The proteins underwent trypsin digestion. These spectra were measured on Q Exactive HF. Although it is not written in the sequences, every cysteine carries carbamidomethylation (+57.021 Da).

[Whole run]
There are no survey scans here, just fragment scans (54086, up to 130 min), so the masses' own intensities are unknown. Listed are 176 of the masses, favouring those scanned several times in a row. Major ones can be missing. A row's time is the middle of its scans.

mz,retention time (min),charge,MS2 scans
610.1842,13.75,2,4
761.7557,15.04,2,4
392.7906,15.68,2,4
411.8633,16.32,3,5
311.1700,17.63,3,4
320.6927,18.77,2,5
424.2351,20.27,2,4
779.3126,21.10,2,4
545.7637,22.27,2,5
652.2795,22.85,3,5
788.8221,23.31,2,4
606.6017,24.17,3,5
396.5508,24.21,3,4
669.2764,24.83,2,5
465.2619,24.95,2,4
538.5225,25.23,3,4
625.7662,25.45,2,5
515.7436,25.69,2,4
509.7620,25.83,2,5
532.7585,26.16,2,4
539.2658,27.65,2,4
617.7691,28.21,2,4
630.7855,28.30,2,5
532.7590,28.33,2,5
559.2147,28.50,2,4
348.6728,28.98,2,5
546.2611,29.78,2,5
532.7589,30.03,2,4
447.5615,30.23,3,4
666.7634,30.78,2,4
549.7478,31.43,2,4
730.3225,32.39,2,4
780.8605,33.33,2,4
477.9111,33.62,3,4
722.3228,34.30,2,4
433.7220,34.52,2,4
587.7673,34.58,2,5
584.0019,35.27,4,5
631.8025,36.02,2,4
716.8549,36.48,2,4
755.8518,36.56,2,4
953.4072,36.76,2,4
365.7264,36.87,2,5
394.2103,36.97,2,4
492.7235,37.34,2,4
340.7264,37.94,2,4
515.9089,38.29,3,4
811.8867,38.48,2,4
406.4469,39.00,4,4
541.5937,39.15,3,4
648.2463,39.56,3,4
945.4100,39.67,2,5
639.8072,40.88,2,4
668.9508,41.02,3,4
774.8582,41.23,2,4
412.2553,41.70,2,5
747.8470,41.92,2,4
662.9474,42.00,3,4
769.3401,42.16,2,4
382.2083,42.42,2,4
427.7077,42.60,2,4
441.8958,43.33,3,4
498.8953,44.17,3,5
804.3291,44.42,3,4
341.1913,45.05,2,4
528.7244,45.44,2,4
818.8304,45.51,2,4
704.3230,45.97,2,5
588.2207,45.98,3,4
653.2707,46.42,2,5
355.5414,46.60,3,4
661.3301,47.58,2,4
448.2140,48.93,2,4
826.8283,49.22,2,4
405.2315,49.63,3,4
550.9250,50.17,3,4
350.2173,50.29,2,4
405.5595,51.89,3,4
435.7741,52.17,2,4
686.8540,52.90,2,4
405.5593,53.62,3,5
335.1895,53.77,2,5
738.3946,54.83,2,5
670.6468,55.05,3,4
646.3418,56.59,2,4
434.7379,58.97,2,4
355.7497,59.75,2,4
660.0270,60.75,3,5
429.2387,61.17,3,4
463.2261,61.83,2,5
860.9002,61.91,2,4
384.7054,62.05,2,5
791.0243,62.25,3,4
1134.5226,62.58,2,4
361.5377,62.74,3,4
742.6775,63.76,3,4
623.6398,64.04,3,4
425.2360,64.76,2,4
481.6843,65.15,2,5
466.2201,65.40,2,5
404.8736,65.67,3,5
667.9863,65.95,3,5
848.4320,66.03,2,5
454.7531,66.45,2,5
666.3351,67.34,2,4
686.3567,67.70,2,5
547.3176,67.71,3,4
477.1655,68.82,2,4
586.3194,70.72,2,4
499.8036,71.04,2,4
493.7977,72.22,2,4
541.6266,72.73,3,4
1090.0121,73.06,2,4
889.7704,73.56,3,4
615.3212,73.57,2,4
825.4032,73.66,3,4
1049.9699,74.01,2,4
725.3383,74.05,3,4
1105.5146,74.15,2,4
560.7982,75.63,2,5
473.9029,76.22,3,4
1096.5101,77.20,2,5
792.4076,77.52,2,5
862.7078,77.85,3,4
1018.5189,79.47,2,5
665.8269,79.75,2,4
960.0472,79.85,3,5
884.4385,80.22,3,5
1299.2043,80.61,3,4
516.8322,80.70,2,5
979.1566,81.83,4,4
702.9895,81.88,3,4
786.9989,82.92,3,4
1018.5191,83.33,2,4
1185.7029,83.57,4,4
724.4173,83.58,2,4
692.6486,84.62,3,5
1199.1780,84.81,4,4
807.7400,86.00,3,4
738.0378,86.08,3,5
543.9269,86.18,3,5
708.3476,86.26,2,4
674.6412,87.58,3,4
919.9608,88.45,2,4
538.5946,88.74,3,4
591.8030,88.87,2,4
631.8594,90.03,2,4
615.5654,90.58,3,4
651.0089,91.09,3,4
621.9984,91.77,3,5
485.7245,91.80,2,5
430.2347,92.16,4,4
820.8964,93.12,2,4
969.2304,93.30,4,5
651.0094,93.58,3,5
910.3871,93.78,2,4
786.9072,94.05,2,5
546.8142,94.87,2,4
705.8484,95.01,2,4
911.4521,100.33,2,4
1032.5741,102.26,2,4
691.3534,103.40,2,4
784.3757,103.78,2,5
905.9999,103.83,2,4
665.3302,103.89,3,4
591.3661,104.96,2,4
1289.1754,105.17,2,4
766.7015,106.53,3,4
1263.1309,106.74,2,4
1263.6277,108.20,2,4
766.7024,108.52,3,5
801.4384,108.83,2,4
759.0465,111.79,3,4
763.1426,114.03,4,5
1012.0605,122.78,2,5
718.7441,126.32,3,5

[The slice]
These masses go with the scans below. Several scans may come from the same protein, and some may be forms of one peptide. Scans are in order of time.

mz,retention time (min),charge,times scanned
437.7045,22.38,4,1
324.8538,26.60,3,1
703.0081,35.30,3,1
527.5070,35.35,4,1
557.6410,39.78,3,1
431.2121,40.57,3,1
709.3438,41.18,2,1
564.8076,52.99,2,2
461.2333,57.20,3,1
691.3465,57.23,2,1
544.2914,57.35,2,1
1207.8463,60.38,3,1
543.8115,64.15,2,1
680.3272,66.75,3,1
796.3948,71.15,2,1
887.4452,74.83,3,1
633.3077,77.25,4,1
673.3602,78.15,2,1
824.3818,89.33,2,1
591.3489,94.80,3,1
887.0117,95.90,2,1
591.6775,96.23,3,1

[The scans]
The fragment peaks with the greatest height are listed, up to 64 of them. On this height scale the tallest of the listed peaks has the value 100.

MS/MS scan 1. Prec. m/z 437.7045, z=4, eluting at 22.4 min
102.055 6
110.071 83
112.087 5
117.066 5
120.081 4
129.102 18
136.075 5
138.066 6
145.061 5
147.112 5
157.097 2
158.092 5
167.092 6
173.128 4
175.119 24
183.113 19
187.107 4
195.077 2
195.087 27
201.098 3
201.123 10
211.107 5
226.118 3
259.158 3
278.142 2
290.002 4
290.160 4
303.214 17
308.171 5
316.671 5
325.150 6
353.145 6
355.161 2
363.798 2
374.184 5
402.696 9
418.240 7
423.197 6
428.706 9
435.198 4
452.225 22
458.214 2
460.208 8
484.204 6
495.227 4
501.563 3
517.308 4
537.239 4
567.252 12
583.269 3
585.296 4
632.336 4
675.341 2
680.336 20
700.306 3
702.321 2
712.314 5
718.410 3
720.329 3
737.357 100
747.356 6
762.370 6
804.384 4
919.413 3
Likeliest peptide: no peptide assigned

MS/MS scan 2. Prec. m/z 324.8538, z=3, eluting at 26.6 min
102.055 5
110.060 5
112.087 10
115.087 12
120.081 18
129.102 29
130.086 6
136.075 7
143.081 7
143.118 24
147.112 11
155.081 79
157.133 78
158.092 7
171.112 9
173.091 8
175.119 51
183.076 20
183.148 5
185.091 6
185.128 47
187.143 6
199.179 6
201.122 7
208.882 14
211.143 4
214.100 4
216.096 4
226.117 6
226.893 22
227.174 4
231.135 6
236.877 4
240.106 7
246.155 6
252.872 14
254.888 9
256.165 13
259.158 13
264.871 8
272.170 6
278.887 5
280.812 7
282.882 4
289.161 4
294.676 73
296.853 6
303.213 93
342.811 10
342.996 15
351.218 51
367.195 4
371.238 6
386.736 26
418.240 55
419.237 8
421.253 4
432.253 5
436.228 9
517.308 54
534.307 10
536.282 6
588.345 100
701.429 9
Likeliest peptide: EAALAVDKR (confident, 99%)
Annotated peaks:
* 175.119 = y_1+
* 303.213 = y_2+
* 418.240 = y_3+
* 517.308 = y_4+
* 259.158 = y_4++
* 588.345 = y_5+
* 294.676 = y_5++
* 701.429 = y_6+
* 351.218 = y_6++
* 386.736 = y_7++
* 158.092 = y_1-NH3+
* 183.076 = b_2-H2O+
* 367.195 = b_4-H2O+
* 102.055 = a_1+
* 173.091 = a_2+
* 115.087 = internal AA-CO
* 143.081 = internal AA
* 143.118 = internal AV-CO
* 157.133 = internal AL-CO
* 171.112 = internal AV
* 185.128 = internal AL
* 256.165 = internal AAL
* 112.087 = R-NH3 immonium

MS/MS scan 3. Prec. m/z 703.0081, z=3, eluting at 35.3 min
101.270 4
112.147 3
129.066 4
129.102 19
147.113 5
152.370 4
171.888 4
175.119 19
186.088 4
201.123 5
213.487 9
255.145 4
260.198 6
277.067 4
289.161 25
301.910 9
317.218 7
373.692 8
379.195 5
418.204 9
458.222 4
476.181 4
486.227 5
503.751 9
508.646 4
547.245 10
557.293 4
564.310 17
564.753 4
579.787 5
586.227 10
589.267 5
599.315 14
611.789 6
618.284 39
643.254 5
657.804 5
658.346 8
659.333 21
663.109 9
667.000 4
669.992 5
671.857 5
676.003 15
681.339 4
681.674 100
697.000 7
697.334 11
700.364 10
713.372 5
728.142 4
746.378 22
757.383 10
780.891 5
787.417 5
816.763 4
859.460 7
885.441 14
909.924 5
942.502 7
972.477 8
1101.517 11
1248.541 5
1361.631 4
Likeliest peptide: RE(me)EAVTGQSEM(ox)LKAEENR (unlikely, 30%) / REE(me)AVTGQSEM(ox)LKAEENR (unlikely, 30%) / R(me)EEAVTGQSEM(ox)LKAEENR (unlikely, 25%)
The doubt is over which residue is modified.
Annotated peaks, assuming the first:
* 175.119 = y_1+
* 289.161 = y_2+
* 418.204 = y_3+
* 547.245 = y_4+
* 618.284 = y_5+
* 746.378 = y_6+
* 373.692 = y_6++
* 859.460 = y_7+
* 503.751 = y_8++
* 611.789 = y_10++
* 599.315 = b_5+
* 700.364 = b_6+
* 757.383 = b_7+
* 379.195 = b_7++
* 885.441 = b_8+
* 972.477 = b_9+
* 1101.517 = b_10+
* 1248.541 = b_11+
* 1361.631 = b_12+
* 780.891 = b_14++
* 909.924 = b_16++
* 942.502 = y_8-CH4SO+
* 579.787 = y_10-CH4SO++
* 681.674 = precursor-CH4SO+++
* 697.000 = precursor-H2O+++
* 697.334 = precursor-NH3+++
* 186.088 = internal GQ
* 201.123 = internal VT
* 458.222 = internal KAEE

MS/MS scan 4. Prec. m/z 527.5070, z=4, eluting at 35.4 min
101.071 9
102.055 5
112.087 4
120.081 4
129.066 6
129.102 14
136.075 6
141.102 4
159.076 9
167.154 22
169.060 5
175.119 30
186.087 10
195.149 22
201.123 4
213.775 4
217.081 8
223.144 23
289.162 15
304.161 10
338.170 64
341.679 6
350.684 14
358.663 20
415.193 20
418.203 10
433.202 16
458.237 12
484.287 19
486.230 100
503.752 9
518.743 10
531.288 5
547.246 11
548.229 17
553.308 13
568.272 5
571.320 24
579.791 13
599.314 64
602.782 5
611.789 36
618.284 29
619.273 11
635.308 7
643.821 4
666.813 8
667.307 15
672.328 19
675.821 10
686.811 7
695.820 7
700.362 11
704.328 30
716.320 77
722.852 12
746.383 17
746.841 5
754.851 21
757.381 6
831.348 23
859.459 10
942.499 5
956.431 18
Likeliest peptide: unknown

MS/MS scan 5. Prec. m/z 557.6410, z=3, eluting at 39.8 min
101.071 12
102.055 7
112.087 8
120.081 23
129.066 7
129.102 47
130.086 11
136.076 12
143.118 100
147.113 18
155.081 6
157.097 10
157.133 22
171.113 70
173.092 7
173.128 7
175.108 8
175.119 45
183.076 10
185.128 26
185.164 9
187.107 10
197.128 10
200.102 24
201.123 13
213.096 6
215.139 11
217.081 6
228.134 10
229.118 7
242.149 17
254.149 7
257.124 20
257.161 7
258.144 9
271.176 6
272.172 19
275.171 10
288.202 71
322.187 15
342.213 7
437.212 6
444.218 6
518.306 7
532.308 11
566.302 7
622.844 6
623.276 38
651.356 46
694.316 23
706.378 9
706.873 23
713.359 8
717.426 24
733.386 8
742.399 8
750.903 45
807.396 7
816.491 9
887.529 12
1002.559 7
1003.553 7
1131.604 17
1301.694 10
Likeliest peptide: AVAQGIEDAVGKKEQK (confident, 99%)
Annotated peaks:
* 147.113 = y_1+
* 275.171 = y_2+
* 532.308 = y_4+
* 717.426 = y_6+
* 816.491 = y_7+
* 887.529 = y_8+
* 1002.559 = y_9+
* 1131.604 = y_10+
* 566.302 = y_10++
* 622.844 = y_11++
* 1301.694 = y_12+
* 651.356 = y_12++
* 750.903 = y_14++
* 171.113 = b_2+
* 242.149 = b_3+
* 129.102 = y_1-H2O+
* 130.086 = y_1-NH3+
* 257.161 = y_2-H2O+
* 258.144 = y_2-NH3+
* 706.378 = y_13-H2O++
* 706.873 = y_13-NH3++
* 143.118 = a_2+
* 157.097 = internal VG
* 200.102 = internal AQ
* 228.134 = internal AVG
* 257.124 = internal AQG
* 101.071 = Q immonium
* 102.055 = E immonium

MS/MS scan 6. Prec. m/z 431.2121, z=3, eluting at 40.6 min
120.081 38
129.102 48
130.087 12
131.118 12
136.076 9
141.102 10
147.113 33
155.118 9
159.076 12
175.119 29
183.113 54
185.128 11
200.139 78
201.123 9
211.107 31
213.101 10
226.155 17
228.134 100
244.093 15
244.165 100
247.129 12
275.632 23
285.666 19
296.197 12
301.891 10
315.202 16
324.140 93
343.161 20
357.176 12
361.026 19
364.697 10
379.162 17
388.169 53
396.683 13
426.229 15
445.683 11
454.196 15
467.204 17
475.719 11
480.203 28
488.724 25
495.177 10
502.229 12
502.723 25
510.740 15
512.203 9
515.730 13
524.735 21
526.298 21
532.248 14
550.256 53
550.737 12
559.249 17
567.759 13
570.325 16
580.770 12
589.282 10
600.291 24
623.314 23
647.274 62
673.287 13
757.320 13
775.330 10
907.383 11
Likeliest peptide: LNIDQNPGTAPK + an aluminium ion in place of three protons (+23.958 Da) (site open) (probable, 90%)
Annotated peaks:
* 147.113 = y_1+
* 244.165 = y_2+
* 315.202 = y_3+
* 570.325 = y_6+
* 285.666 = y_6++
* 228.134 = b_2+
* 480.203 = b_4+
* 129.102 = y_1-H2O+
* 130.087 = y_1-NH3+
* 226.155 = y_2-H2O+
* 467.204 = y_9-H2O++
* 580.770 = y_11-H2O++
* 211.107 = b_2-NH3+
* 200.139 = a_2+
* 495.177 = internal NID(al)Q

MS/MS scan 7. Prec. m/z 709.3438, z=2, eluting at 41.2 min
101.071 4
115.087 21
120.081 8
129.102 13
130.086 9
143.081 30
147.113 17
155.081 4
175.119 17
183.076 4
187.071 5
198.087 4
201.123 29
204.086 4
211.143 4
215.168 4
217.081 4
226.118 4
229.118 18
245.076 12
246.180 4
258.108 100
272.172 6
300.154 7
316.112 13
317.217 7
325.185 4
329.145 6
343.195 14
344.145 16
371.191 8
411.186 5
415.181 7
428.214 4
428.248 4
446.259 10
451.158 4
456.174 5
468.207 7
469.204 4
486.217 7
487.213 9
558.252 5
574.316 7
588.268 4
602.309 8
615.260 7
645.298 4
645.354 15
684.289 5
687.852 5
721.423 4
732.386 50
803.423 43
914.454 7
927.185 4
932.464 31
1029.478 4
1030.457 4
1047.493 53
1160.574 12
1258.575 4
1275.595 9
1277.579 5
Likeliest peptide: unassigned

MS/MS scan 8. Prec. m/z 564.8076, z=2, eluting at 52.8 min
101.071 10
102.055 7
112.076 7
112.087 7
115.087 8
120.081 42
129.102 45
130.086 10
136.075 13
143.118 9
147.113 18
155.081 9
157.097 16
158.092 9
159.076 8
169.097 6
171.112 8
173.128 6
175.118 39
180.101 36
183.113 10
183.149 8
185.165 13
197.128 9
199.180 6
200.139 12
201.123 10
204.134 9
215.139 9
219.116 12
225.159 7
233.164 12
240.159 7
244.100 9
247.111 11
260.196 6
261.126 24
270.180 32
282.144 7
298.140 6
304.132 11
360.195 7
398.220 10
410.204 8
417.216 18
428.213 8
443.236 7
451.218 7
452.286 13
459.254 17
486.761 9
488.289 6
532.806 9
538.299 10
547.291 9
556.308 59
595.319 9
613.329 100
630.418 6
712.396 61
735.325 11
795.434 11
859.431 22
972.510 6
Likeliest peptide: GVLM(ox)VGPPGTGK (confident, 99%)
Annotated peaks:
* 147.113 = y_1+
* 204.134 = y_2+
* 459.254 = y_5+
* 556.308 = y_6+
* 613.329 = y_7+
* 712.396 = y_8+
* 859.431 = y_9+
* 972.510 = y_10+
* 486.761 = y_10++
* 157.097 = b_2+
* 270.180 = b_3+
* 417.216 = b_4+
* 130.086 = y_1-NH3+
* 538.299 = y_6-H2O+
* 595.319 = y_7-H2O+
* 795.434 = y_9-CH4SO+
* 452.286 = b_5-CH4SO+
* 129.102 = a_2+
* 532.806 = precursor-CH4SO++
* 155.081 = internal GP
* 159.076 = internal GT
* 219.116 = internal M(ox)V-CO
* 247.111 = internal M(ox)V
* 261.126 = internal LM(ox)
* 304.132 = internal M(ox)VG
* 360.195 = internal VLM(ox)
* 410.204 = internal PPGTG

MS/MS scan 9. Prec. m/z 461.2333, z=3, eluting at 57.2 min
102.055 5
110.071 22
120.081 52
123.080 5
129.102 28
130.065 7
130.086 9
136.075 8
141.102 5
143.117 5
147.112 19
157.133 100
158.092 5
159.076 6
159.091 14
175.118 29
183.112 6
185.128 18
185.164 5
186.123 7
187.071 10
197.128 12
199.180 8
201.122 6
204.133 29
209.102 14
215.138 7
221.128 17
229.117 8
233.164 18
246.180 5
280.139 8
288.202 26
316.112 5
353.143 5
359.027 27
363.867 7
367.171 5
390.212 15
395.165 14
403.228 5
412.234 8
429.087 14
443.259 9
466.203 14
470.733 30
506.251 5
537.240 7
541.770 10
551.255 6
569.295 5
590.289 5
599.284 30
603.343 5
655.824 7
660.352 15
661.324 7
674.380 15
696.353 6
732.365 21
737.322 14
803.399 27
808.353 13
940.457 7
Likeliest peptide: unassigned

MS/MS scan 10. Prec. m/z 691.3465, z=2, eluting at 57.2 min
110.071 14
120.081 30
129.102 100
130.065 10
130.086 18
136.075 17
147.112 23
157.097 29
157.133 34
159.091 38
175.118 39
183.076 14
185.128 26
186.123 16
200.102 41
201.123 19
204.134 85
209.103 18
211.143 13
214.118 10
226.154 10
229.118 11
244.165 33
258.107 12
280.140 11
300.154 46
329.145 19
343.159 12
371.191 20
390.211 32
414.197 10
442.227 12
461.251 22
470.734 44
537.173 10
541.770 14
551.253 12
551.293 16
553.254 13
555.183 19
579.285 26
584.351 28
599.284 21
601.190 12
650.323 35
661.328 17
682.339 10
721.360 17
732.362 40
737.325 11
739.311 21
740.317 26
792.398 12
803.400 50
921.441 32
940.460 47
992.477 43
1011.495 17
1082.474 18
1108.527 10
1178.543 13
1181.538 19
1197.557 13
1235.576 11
Likeliest peptide: no reliable match

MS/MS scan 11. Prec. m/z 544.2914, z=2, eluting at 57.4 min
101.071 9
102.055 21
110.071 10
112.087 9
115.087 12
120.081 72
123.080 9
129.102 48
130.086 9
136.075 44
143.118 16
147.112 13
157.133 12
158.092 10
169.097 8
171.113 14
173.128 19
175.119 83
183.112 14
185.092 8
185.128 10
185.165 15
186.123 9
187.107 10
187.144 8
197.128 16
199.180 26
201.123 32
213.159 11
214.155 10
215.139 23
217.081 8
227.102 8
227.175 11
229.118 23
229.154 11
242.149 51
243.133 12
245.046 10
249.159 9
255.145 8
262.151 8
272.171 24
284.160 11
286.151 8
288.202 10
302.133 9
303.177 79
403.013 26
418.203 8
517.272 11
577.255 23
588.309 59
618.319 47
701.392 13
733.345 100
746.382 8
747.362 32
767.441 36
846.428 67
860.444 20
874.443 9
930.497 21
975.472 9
Likeliest peptide: AGILDTVDQR (confident, 98%)
Annotated peaks:
* 175.119 = y_1+
* 303.177 = y_2+
* 418.203 = y_3+
* 517.272 = y_4+
* 618.319 = y_5+
* 733.345 = y_6+
* 846.428 = y_7+
* 242.149 = b_3+
* 158.092 = y_1-NH3+
* 286.151 = y_2-NH3+
* 101.071 = a_2+
* 214.155 = a_3+
* 112.087 = R-NH3 immonium

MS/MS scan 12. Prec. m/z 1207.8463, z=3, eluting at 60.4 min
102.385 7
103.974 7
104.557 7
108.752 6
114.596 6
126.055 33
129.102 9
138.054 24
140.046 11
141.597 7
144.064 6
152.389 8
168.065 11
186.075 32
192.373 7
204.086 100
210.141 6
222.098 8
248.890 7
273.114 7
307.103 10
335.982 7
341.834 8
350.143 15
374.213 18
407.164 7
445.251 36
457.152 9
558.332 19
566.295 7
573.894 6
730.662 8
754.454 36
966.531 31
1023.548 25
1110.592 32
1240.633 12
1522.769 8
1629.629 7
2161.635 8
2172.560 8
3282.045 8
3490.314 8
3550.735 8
Likeliest peptide: AAKADDDTEDDDAEASGDDEDEVESGPDPVIAAQR via the M+3 peak (possible, 60%)
Annotated peaks:
* 374.213 = y_3+
* 445.251 = y_4+
* 558.332 = y_5+
* 754.454 = y_7+
* 966.531 = y_9+
* 1023.548 = y_10+
* 1110.592 = y_11+

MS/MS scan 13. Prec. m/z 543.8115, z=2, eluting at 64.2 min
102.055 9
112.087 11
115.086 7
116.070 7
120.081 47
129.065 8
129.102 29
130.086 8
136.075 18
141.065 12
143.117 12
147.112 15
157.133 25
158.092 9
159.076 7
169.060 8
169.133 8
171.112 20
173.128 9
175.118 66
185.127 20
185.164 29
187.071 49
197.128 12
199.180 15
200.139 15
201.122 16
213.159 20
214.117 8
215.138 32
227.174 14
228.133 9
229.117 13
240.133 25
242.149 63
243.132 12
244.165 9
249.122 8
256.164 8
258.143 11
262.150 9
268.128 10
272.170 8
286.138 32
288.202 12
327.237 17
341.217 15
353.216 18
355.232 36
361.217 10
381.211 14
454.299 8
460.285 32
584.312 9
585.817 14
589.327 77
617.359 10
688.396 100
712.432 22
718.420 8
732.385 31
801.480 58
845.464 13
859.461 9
Likeliest peptide: EGVIVEVVSR (confident, 99%)
Annotated peaks:
* 175.118 = y_1+
* 262.150 = y_2+
* 361.217 = y_3+
* 460.285 = y_4+
* 589.327 = y_5+
* 688.396 = y_6+
* 801.480 = y_7+
* 187.071 = b_2+
* 286.138 = b_3+
* 158.092 = y_1-NH3+
* 169.060 = b_2-H2O+
* 268.128 = b_3-H2O+
* 381.211 = b_4-H2O+
* 102.055 = a_1+
* 159.076 = a_2+
* 258.143 = a_3+
* 112.087 = R-NH3 immonium

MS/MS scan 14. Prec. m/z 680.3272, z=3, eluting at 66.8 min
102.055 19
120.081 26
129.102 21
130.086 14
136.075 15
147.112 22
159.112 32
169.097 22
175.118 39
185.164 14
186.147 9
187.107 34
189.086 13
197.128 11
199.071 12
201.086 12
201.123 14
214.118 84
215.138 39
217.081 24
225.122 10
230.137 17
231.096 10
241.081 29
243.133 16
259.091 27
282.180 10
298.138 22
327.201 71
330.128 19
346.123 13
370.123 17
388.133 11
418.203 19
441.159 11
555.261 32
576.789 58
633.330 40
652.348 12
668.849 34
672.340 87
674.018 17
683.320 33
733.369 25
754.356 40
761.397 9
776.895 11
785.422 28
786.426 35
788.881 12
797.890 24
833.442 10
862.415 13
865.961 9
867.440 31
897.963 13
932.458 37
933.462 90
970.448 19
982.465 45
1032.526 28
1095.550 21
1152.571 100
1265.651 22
Likeliest peptide: VTEEEEAVGLDLAQHNER (confident, 99%)
Annotated peaks:
* 175.118 = y_1+
* 418.203 = y_3+
* 555.261 = y_4+
* 683.320 = y_5+
* 754.356 = y_6+
* 867.440 = y_7+
* 982.465 = y_8+
* 1095.550 = y_9+
* 1152.571 = y_10+
* 576.789 = y_10++
* 970.448 = y_17++
* 201.123 = b_2+
* 330.128 = internal EEA
* 370.123 = internal EEE-H2O
* 388.133 = internal EEE
* 102.055 = E immonium

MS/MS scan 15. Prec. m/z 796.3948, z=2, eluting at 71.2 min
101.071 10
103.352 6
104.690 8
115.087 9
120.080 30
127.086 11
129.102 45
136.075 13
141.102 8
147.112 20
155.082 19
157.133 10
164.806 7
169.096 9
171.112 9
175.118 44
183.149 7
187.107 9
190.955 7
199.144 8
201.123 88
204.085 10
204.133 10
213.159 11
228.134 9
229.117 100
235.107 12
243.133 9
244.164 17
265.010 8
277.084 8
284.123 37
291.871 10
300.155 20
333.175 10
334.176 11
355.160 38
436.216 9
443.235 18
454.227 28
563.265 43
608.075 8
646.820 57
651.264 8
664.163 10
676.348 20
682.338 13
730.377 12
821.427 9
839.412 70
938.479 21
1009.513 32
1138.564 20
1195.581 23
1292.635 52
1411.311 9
Likeliest peptide: unassigned

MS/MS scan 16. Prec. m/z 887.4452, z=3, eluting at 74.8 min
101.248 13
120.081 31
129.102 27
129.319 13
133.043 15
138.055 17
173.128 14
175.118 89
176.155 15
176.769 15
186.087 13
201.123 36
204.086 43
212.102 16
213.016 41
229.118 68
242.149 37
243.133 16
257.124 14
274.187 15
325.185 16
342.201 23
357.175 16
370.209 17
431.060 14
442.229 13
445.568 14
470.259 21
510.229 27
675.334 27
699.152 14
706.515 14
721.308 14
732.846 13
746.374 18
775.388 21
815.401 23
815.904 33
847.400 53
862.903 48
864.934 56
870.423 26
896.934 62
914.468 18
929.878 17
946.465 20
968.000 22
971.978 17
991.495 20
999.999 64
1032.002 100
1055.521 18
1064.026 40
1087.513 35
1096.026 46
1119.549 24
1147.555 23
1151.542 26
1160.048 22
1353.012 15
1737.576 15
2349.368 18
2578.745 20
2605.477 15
Likeliest peptide: IDIQQGNVVTQDM(ox)IDQLRPGM(ox)TR (confident, 98%)
Annotated peaks:
* 175.118 = y_1+
* 212.102 = y_3++
* 675.334 = y_11++
* 732.846 = y_12++
* 847.400 = y_14++
* 896.934 = y_15++
* 946.465 = y_16++
* 1032.002 = y_18++
* 1096.026 = y_19++
* 1160.048 = y_20++
* 229.118 = b_2+
* 342.201 = b_3+
* 470.259 = b_4+
* 1119.549 = b_20++
* 815.401 = y_14-CH4SO++
* 864.934 = y_15-CH4SO++
* 914.468 = y_16-CH4SO++
* 999.999 = y_18-CH4SO++
* 1064.026 = y_19-CH4SO++
* 1087.513 = y_19-NH3++
* 1151.542 = y_20-NH3++
* 201.123 = a_2+
* 357.175 = internal DIQ
* 370.209 = internal IQQ
* 815.904 = y_14-CH4SO++ isotope

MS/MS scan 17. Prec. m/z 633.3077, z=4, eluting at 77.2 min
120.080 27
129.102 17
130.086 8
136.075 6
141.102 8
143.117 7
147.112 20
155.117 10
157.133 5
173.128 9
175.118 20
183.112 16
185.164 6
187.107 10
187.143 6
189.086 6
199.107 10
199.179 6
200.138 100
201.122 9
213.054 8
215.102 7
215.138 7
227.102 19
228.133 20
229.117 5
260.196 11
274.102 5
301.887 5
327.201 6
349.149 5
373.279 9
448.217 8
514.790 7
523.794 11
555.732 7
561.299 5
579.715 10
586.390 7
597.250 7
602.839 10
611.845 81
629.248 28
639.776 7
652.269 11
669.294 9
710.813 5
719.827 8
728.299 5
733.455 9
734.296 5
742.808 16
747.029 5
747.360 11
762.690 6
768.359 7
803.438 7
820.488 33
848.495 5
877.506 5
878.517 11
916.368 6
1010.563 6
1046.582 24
Likeliest peptide: NIVDGDHRM(ox)EPGM(ox)PESFNVLIK (probable, 90%)
Annotated peaks:
* 147.112 = y_1+
* 260.196 = y_2+
* 373.279 = y_3+
* 187.143 = y_3++
* 586.390 = y_5+
* 733.455 = y_6+
* 820.488 = y_7+
* 1046.582 = y_9+
* 523.794 = y_9++
* 768.359 = y_20+++
* 228.133 = b_2+
* 327.201 = b_3+
* 669.294 = b_12++
* 742.808 = b_13++
* 129.102 = y_1-H2O+
* 130.086 = y_1-NH3+
* 514.790 = y_9-H2O++
* 597.250 = b_6-NH3+
* 200.138 = a_2+
* 187.107 = internal VD-CO
* 199.107 = internal EP-CO
* 215.102 = internal VD
* 227.102 = internal EP
* 349.149 = internal SFN
* 448.217 = internal SFNV
* 120.080 = F immonium

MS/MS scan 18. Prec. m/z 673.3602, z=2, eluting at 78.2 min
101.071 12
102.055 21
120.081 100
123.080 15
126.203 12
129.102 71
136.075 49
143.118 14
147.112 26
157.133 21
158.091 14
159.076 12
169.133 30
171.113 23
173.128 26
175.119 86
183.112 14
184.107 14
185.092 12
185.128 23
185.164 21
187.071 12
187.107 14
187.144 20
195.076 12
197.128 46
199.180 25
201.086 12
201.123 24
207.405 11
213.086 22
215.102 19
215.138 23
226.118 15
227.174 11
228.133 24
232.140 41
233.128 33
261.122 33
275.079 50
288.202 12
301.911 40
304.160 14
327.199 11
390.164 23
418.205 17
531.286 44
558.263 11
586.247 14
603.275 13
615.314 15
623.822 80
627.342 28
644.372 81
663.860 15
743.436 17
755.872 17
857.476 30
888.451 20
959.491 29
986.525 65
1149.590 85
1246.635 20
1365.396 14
Likeliest peptide: VPYENVLLGEGR (confident, 99%)
Annotated peaks:
* 175.119 = y_1+
* 232.140 = y_2+
* 418.205 = y_4+
* 531.286 = y_5+
* 644.372 = y_6+
* 743.436 = y_7+
* 857.476 = y_8+
* 986.525 = y_9+
* 1149.590 = y_10+
* 1246.635 = y_11+
* 623.822 = y_11++
* 197.128 = b_2+
* 603.275 = b_5+
* 158.091 = y_1-NH3+
* 627.342 = y_6-NH3+
* 615.314 = y_11-NH3++
* 586.247 = b_5-NH3+
* 169.133 = a_2+
* 143.118 = internal LG-CO
* 159.076 = internal GE-CO
* 171.113 = internal LG
* 187.071 = internal GE
* 199.180 = internal LL-CO
* 227.174 = internal LL
* 233.128 = internal PY-CO
* 261.122 = internal PY
* 327.199 = internal NVL
* 390.164 = internal PYE
* 102.055 = E immonium
* 136.075 = Y immonium

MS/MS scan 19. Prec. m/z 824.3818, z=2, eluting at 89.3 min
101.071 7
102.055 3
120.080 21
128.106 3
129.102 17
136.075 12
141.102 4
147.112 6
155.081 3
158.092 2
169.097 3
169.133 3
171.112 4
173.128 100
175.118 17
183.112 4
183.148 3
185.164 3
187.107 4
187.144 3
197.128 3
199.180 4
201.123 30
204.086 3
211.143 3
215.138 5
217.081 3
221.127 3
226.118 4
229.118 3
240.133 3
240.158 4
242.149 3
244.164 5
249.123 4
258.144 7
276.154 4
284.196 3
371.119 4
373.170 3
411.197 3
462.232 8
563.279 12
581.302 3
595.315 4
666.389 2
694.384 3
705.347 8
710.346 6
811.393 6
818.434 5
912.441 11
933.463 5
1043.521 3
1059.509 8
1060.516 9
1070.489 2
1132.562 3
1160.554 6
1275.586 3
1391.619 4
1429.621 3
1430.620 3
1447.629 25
Likeliest peptide: TVGDDTFTTFTWEK (confident, 99%)
Annotated peaks:
* 147.112 = y_1+
* 276.154 = y_2+
* 462.232 = y_3+
* 563.279 = y_4+
* 710.346 = y_5+
* 811.393 = y_6+
* 912.441 = y_7+
* 1059.509 = y_8+
* 1160.554 = y_9+
* 1275.586 = y_10+
* 1447.629 = y_12+
* 201.123 = b_2+
* 258.144 = b_3+
* 373.170 = b_4+
* 129.102 = y_1-H2O+
* 1429.621 = y_12-H2O+
* 183.112 = b_2-H2O+
* 240.133 = b_3-H2O+
* 173.128 = a_2+
* 217.081 = internal DT
* 221.127 = internal TF-CO
* 249.123 = internal TF
* 102.055 = E immonium
* 120.080 = F immonium
* 1060.516 = y_8+ isotope
* 1430.620 = y_12-H2O+ isotope

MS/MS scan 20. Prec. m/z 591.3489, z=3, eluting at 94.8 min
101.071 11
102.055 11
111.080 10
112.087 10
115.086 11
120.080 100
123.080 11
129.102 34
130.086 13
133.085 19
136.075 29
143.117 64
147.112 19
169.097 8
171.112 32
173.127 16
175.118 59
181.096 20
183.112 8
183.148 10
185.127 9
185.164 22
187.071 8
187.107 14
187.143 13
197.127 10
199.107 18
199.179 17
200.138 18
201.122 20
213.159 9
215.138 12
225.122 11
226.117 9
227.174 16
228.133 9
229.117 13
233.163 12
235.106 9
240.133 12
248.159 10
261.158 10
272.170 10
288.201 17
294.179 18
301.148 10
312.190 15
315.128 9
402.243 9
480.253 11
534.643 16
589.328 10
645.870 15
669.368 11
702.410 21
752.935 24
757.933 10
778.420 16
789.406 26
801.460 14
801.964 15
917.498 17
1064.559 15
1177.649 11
Likeliest peptide: GIPTLLLFKNGEVAATK (confident, 99%)
Annotated peaks:
* 147.112 = y_1+
* 248.159 = y_2+
* 789.406 = y_8+
* 917.498 = y_9+
* 1064.559 = y_10+
* 1177.649 = y_11+
* 589.328 = y_11++
* 645.870 = y_12++
* 702.410 = y_13++
* 752.935 = y_14++
* 801.460 = y_15++
* 534.643 = y_15+++
* 171.112 = b_2+
* 129.102 = y_1-H2O+
* 130.086 = y_1-NH3+
* 187.107 = y_4-NH3++
* 143.117 = a_2+
* 294.179 = internal IPT-H2O
* 312.190 = internal IPT
* 102.055 = E immonium
* 120.080 = F immonium
* 801.964 = y_15++ isotope

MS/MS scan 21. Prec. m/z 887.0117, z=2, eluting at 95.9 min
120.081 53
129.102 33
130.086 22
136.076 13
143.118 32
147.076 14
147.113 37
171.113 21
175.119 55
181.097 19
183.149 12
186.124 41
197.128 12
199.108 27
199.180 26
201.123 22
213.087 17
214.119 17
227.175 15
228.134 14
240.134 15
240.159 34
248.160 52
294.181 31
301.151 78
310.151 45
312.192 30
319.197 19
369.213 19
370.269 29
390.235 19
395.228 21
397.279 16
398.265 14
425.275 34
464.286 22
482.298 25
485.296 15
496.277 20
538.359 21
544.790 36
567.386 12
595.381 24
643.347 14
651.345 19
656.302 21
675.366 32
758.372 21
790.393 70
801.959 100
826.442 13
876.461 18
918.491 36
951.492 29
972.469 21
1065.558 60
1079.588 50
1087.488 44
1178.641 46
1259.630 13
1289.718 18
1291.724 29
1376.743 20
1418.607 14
Compared with scan 20, the neutral mass is about 0.98 Da heavier. Shared peaks include that scan's b_2+, y_1+ and y_2+. Shifted by that mass, divided by the ion's charge: scan 20's y_8+ to 790.393, y_9+ to 918.491, y_10+ to 1065.558, y_11+ to 1178.641, y_15++ to 801.959.
Likeliest peptide: GIPTLLLFKN(deam)GEVAATK (confident, 98%)
Annotated peaks:
* 147.113 = y_1+
* 248.160 = y_2+
* 319.197 = y_3+
* 390.235 = y_4+
* 675.366 = y_7+
* 790.393 = y_8+
* 918.491 = y_9+
* 1065.558 = y_10+
* 1178.641 = y_11+
* 1291.724 = y_12+
* 801.959 = y_15++
* 171.113 = b_2+
* 369.213 = b_4+
* 482.298 = b_5+
* 595.381 = b_6+
* 129.102 = y_1-H2O+
* 130.086 = y_1-NH3+
* 464.286 = b_5-H2O+
* 143.118 = a_2+
* 567.386 = a_6+
* 294.181 = internal IPT-H2O
* 301.151 = internal KN(deam)G
* 312.192 = internal IPT
* 425.275 = internal IPTL
* 538.359 = internal PTLLL
* 120.081 = F immonium

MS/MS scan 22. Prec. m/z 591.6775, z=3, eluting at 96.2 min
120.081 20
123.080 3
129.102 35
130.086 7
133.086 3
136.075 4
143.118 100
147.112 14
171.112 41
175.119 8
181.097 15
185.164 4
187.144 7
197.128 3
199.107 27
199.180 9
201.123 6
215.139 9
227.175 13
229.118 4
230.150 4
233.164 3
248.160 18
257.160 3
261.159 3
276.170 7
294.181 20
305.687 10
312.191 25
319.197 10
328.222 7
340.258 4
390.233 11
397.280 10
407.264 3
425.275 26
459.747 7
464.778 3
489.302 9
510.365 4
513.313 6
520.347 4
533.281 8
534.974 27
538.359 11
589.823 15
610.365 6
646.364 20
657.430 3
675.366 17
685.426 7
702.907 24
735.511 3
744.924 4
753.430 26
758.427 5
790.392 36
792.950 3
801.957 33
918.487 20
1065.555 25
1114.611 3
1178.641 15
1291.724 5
The same neutral mass as scan 21, at another charge and at about the same time. Shared peaks include scan 21's y_4+, y_7+, y_8+, y_9+, y_10+, y_11+, y_12+ and y_15++.
Likeliest peptide: GIPTLLLFKN(deam)GEVAATK (confident, 99%)
Annotated peaks:
* 147.112 = y_1+
* 248.160 = y_2+
* 319.197 = y_3+
* 390.233 = y_4+
* 489.302 = y_5+
* 675.366 = y_7+
* 790.392 = y_8+
* 918.487 = y_9+
* 459.747 = y_9++
* 1065.555 = y_10+
* 533.281 = y_10++
* 1178.641 = y_11+
* 589.823 = y_11++
* 1291.724 = y_12+
* 646.364 = y_12++
* 702.907 = y_13++
* 753.430 = y_14++
* 801.957 = y_15++
* 534.974 = y_15+++
* 171.112 = b_2+
* 129.102 = y_1-H2O+
* 130.086 = y_1-NH3+
* 230.150 = y_2-H2O+
* 744.924 = y_14-NH3++
* 792.950 = y_15-H2O++
* 143.118 = a_2+
* 181.097 = internal PT-H2O
* 187.144 = internal TL-CO
* 197.128 = internal TL-H2O
* 199.107 = internal PT
* 199.180 = internal LL-CO
* 201.123 = internal EV-CO
* 215.139 = internal TL
* 227.175 = internal LL
* 229.118 = internal EV
* 233.164 = internal LF-CO
* 261.159 = internal LF
* 276.170 = internal FK
* 294.181 = internal IPT-H2O
* 312.191 = internal IPT
* 328.222 = internal TLL
* 340.258 = internal LLL
* 425.275 = internal IPTL
* 538.359 = internal PTLLL
* 685.426 = internal PTLLLF
* 120.081 = F immonium

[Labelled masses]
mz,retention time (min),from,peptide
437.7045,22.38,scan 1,unlabelled
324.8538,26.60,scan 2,EAALAVDKR
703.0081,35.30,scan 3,RE(me)EAVTGQSEM(ox)LKAEENR (site uncertain)
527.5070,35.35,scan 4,unlabelled
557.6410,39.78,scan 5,AVAQGIEDAVGKKEQK
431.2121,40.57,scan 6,"LNIDQNPGTAPK, carrying an aluminium ion in place of three protons (+23.958 Da) at an undetermined site"
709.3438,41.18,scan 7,unlabelled
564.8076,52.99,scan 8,GVLM(ox)VGPPGTGK
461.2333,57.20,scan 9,unlabelled
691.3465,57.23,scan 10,unlabelled
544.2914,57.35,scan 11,AGILDTVDQR
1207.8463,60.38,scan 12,AAKADDDTEDDDAEASGDDEDEVESGPDPVIAAQR via the M+3 peak (uncertain)
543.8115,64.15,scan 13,EGVIVEVVSR
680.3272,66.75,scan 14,VTEEEEAVGLDLAQHNER
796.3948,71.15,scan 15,unlabelled
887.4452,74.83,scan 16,IDIQQGNVVTQDM(ox)IDQLRPGM(ox)TR
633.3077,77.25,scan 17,NIVDGDHRM(ox)EPGM(ox)PESFNVLIK
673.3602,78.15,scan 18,VPYENVLLGEGR
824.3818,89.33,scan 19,TVGDDTFTTFTWEK
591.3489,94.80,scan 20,GIPTLLLFKNGEVAATK
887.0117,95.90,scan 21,GIPTLLLFKN(deam)GEVAATK
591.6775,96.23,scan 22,GIPTLLLFKN(deam)GEVAATK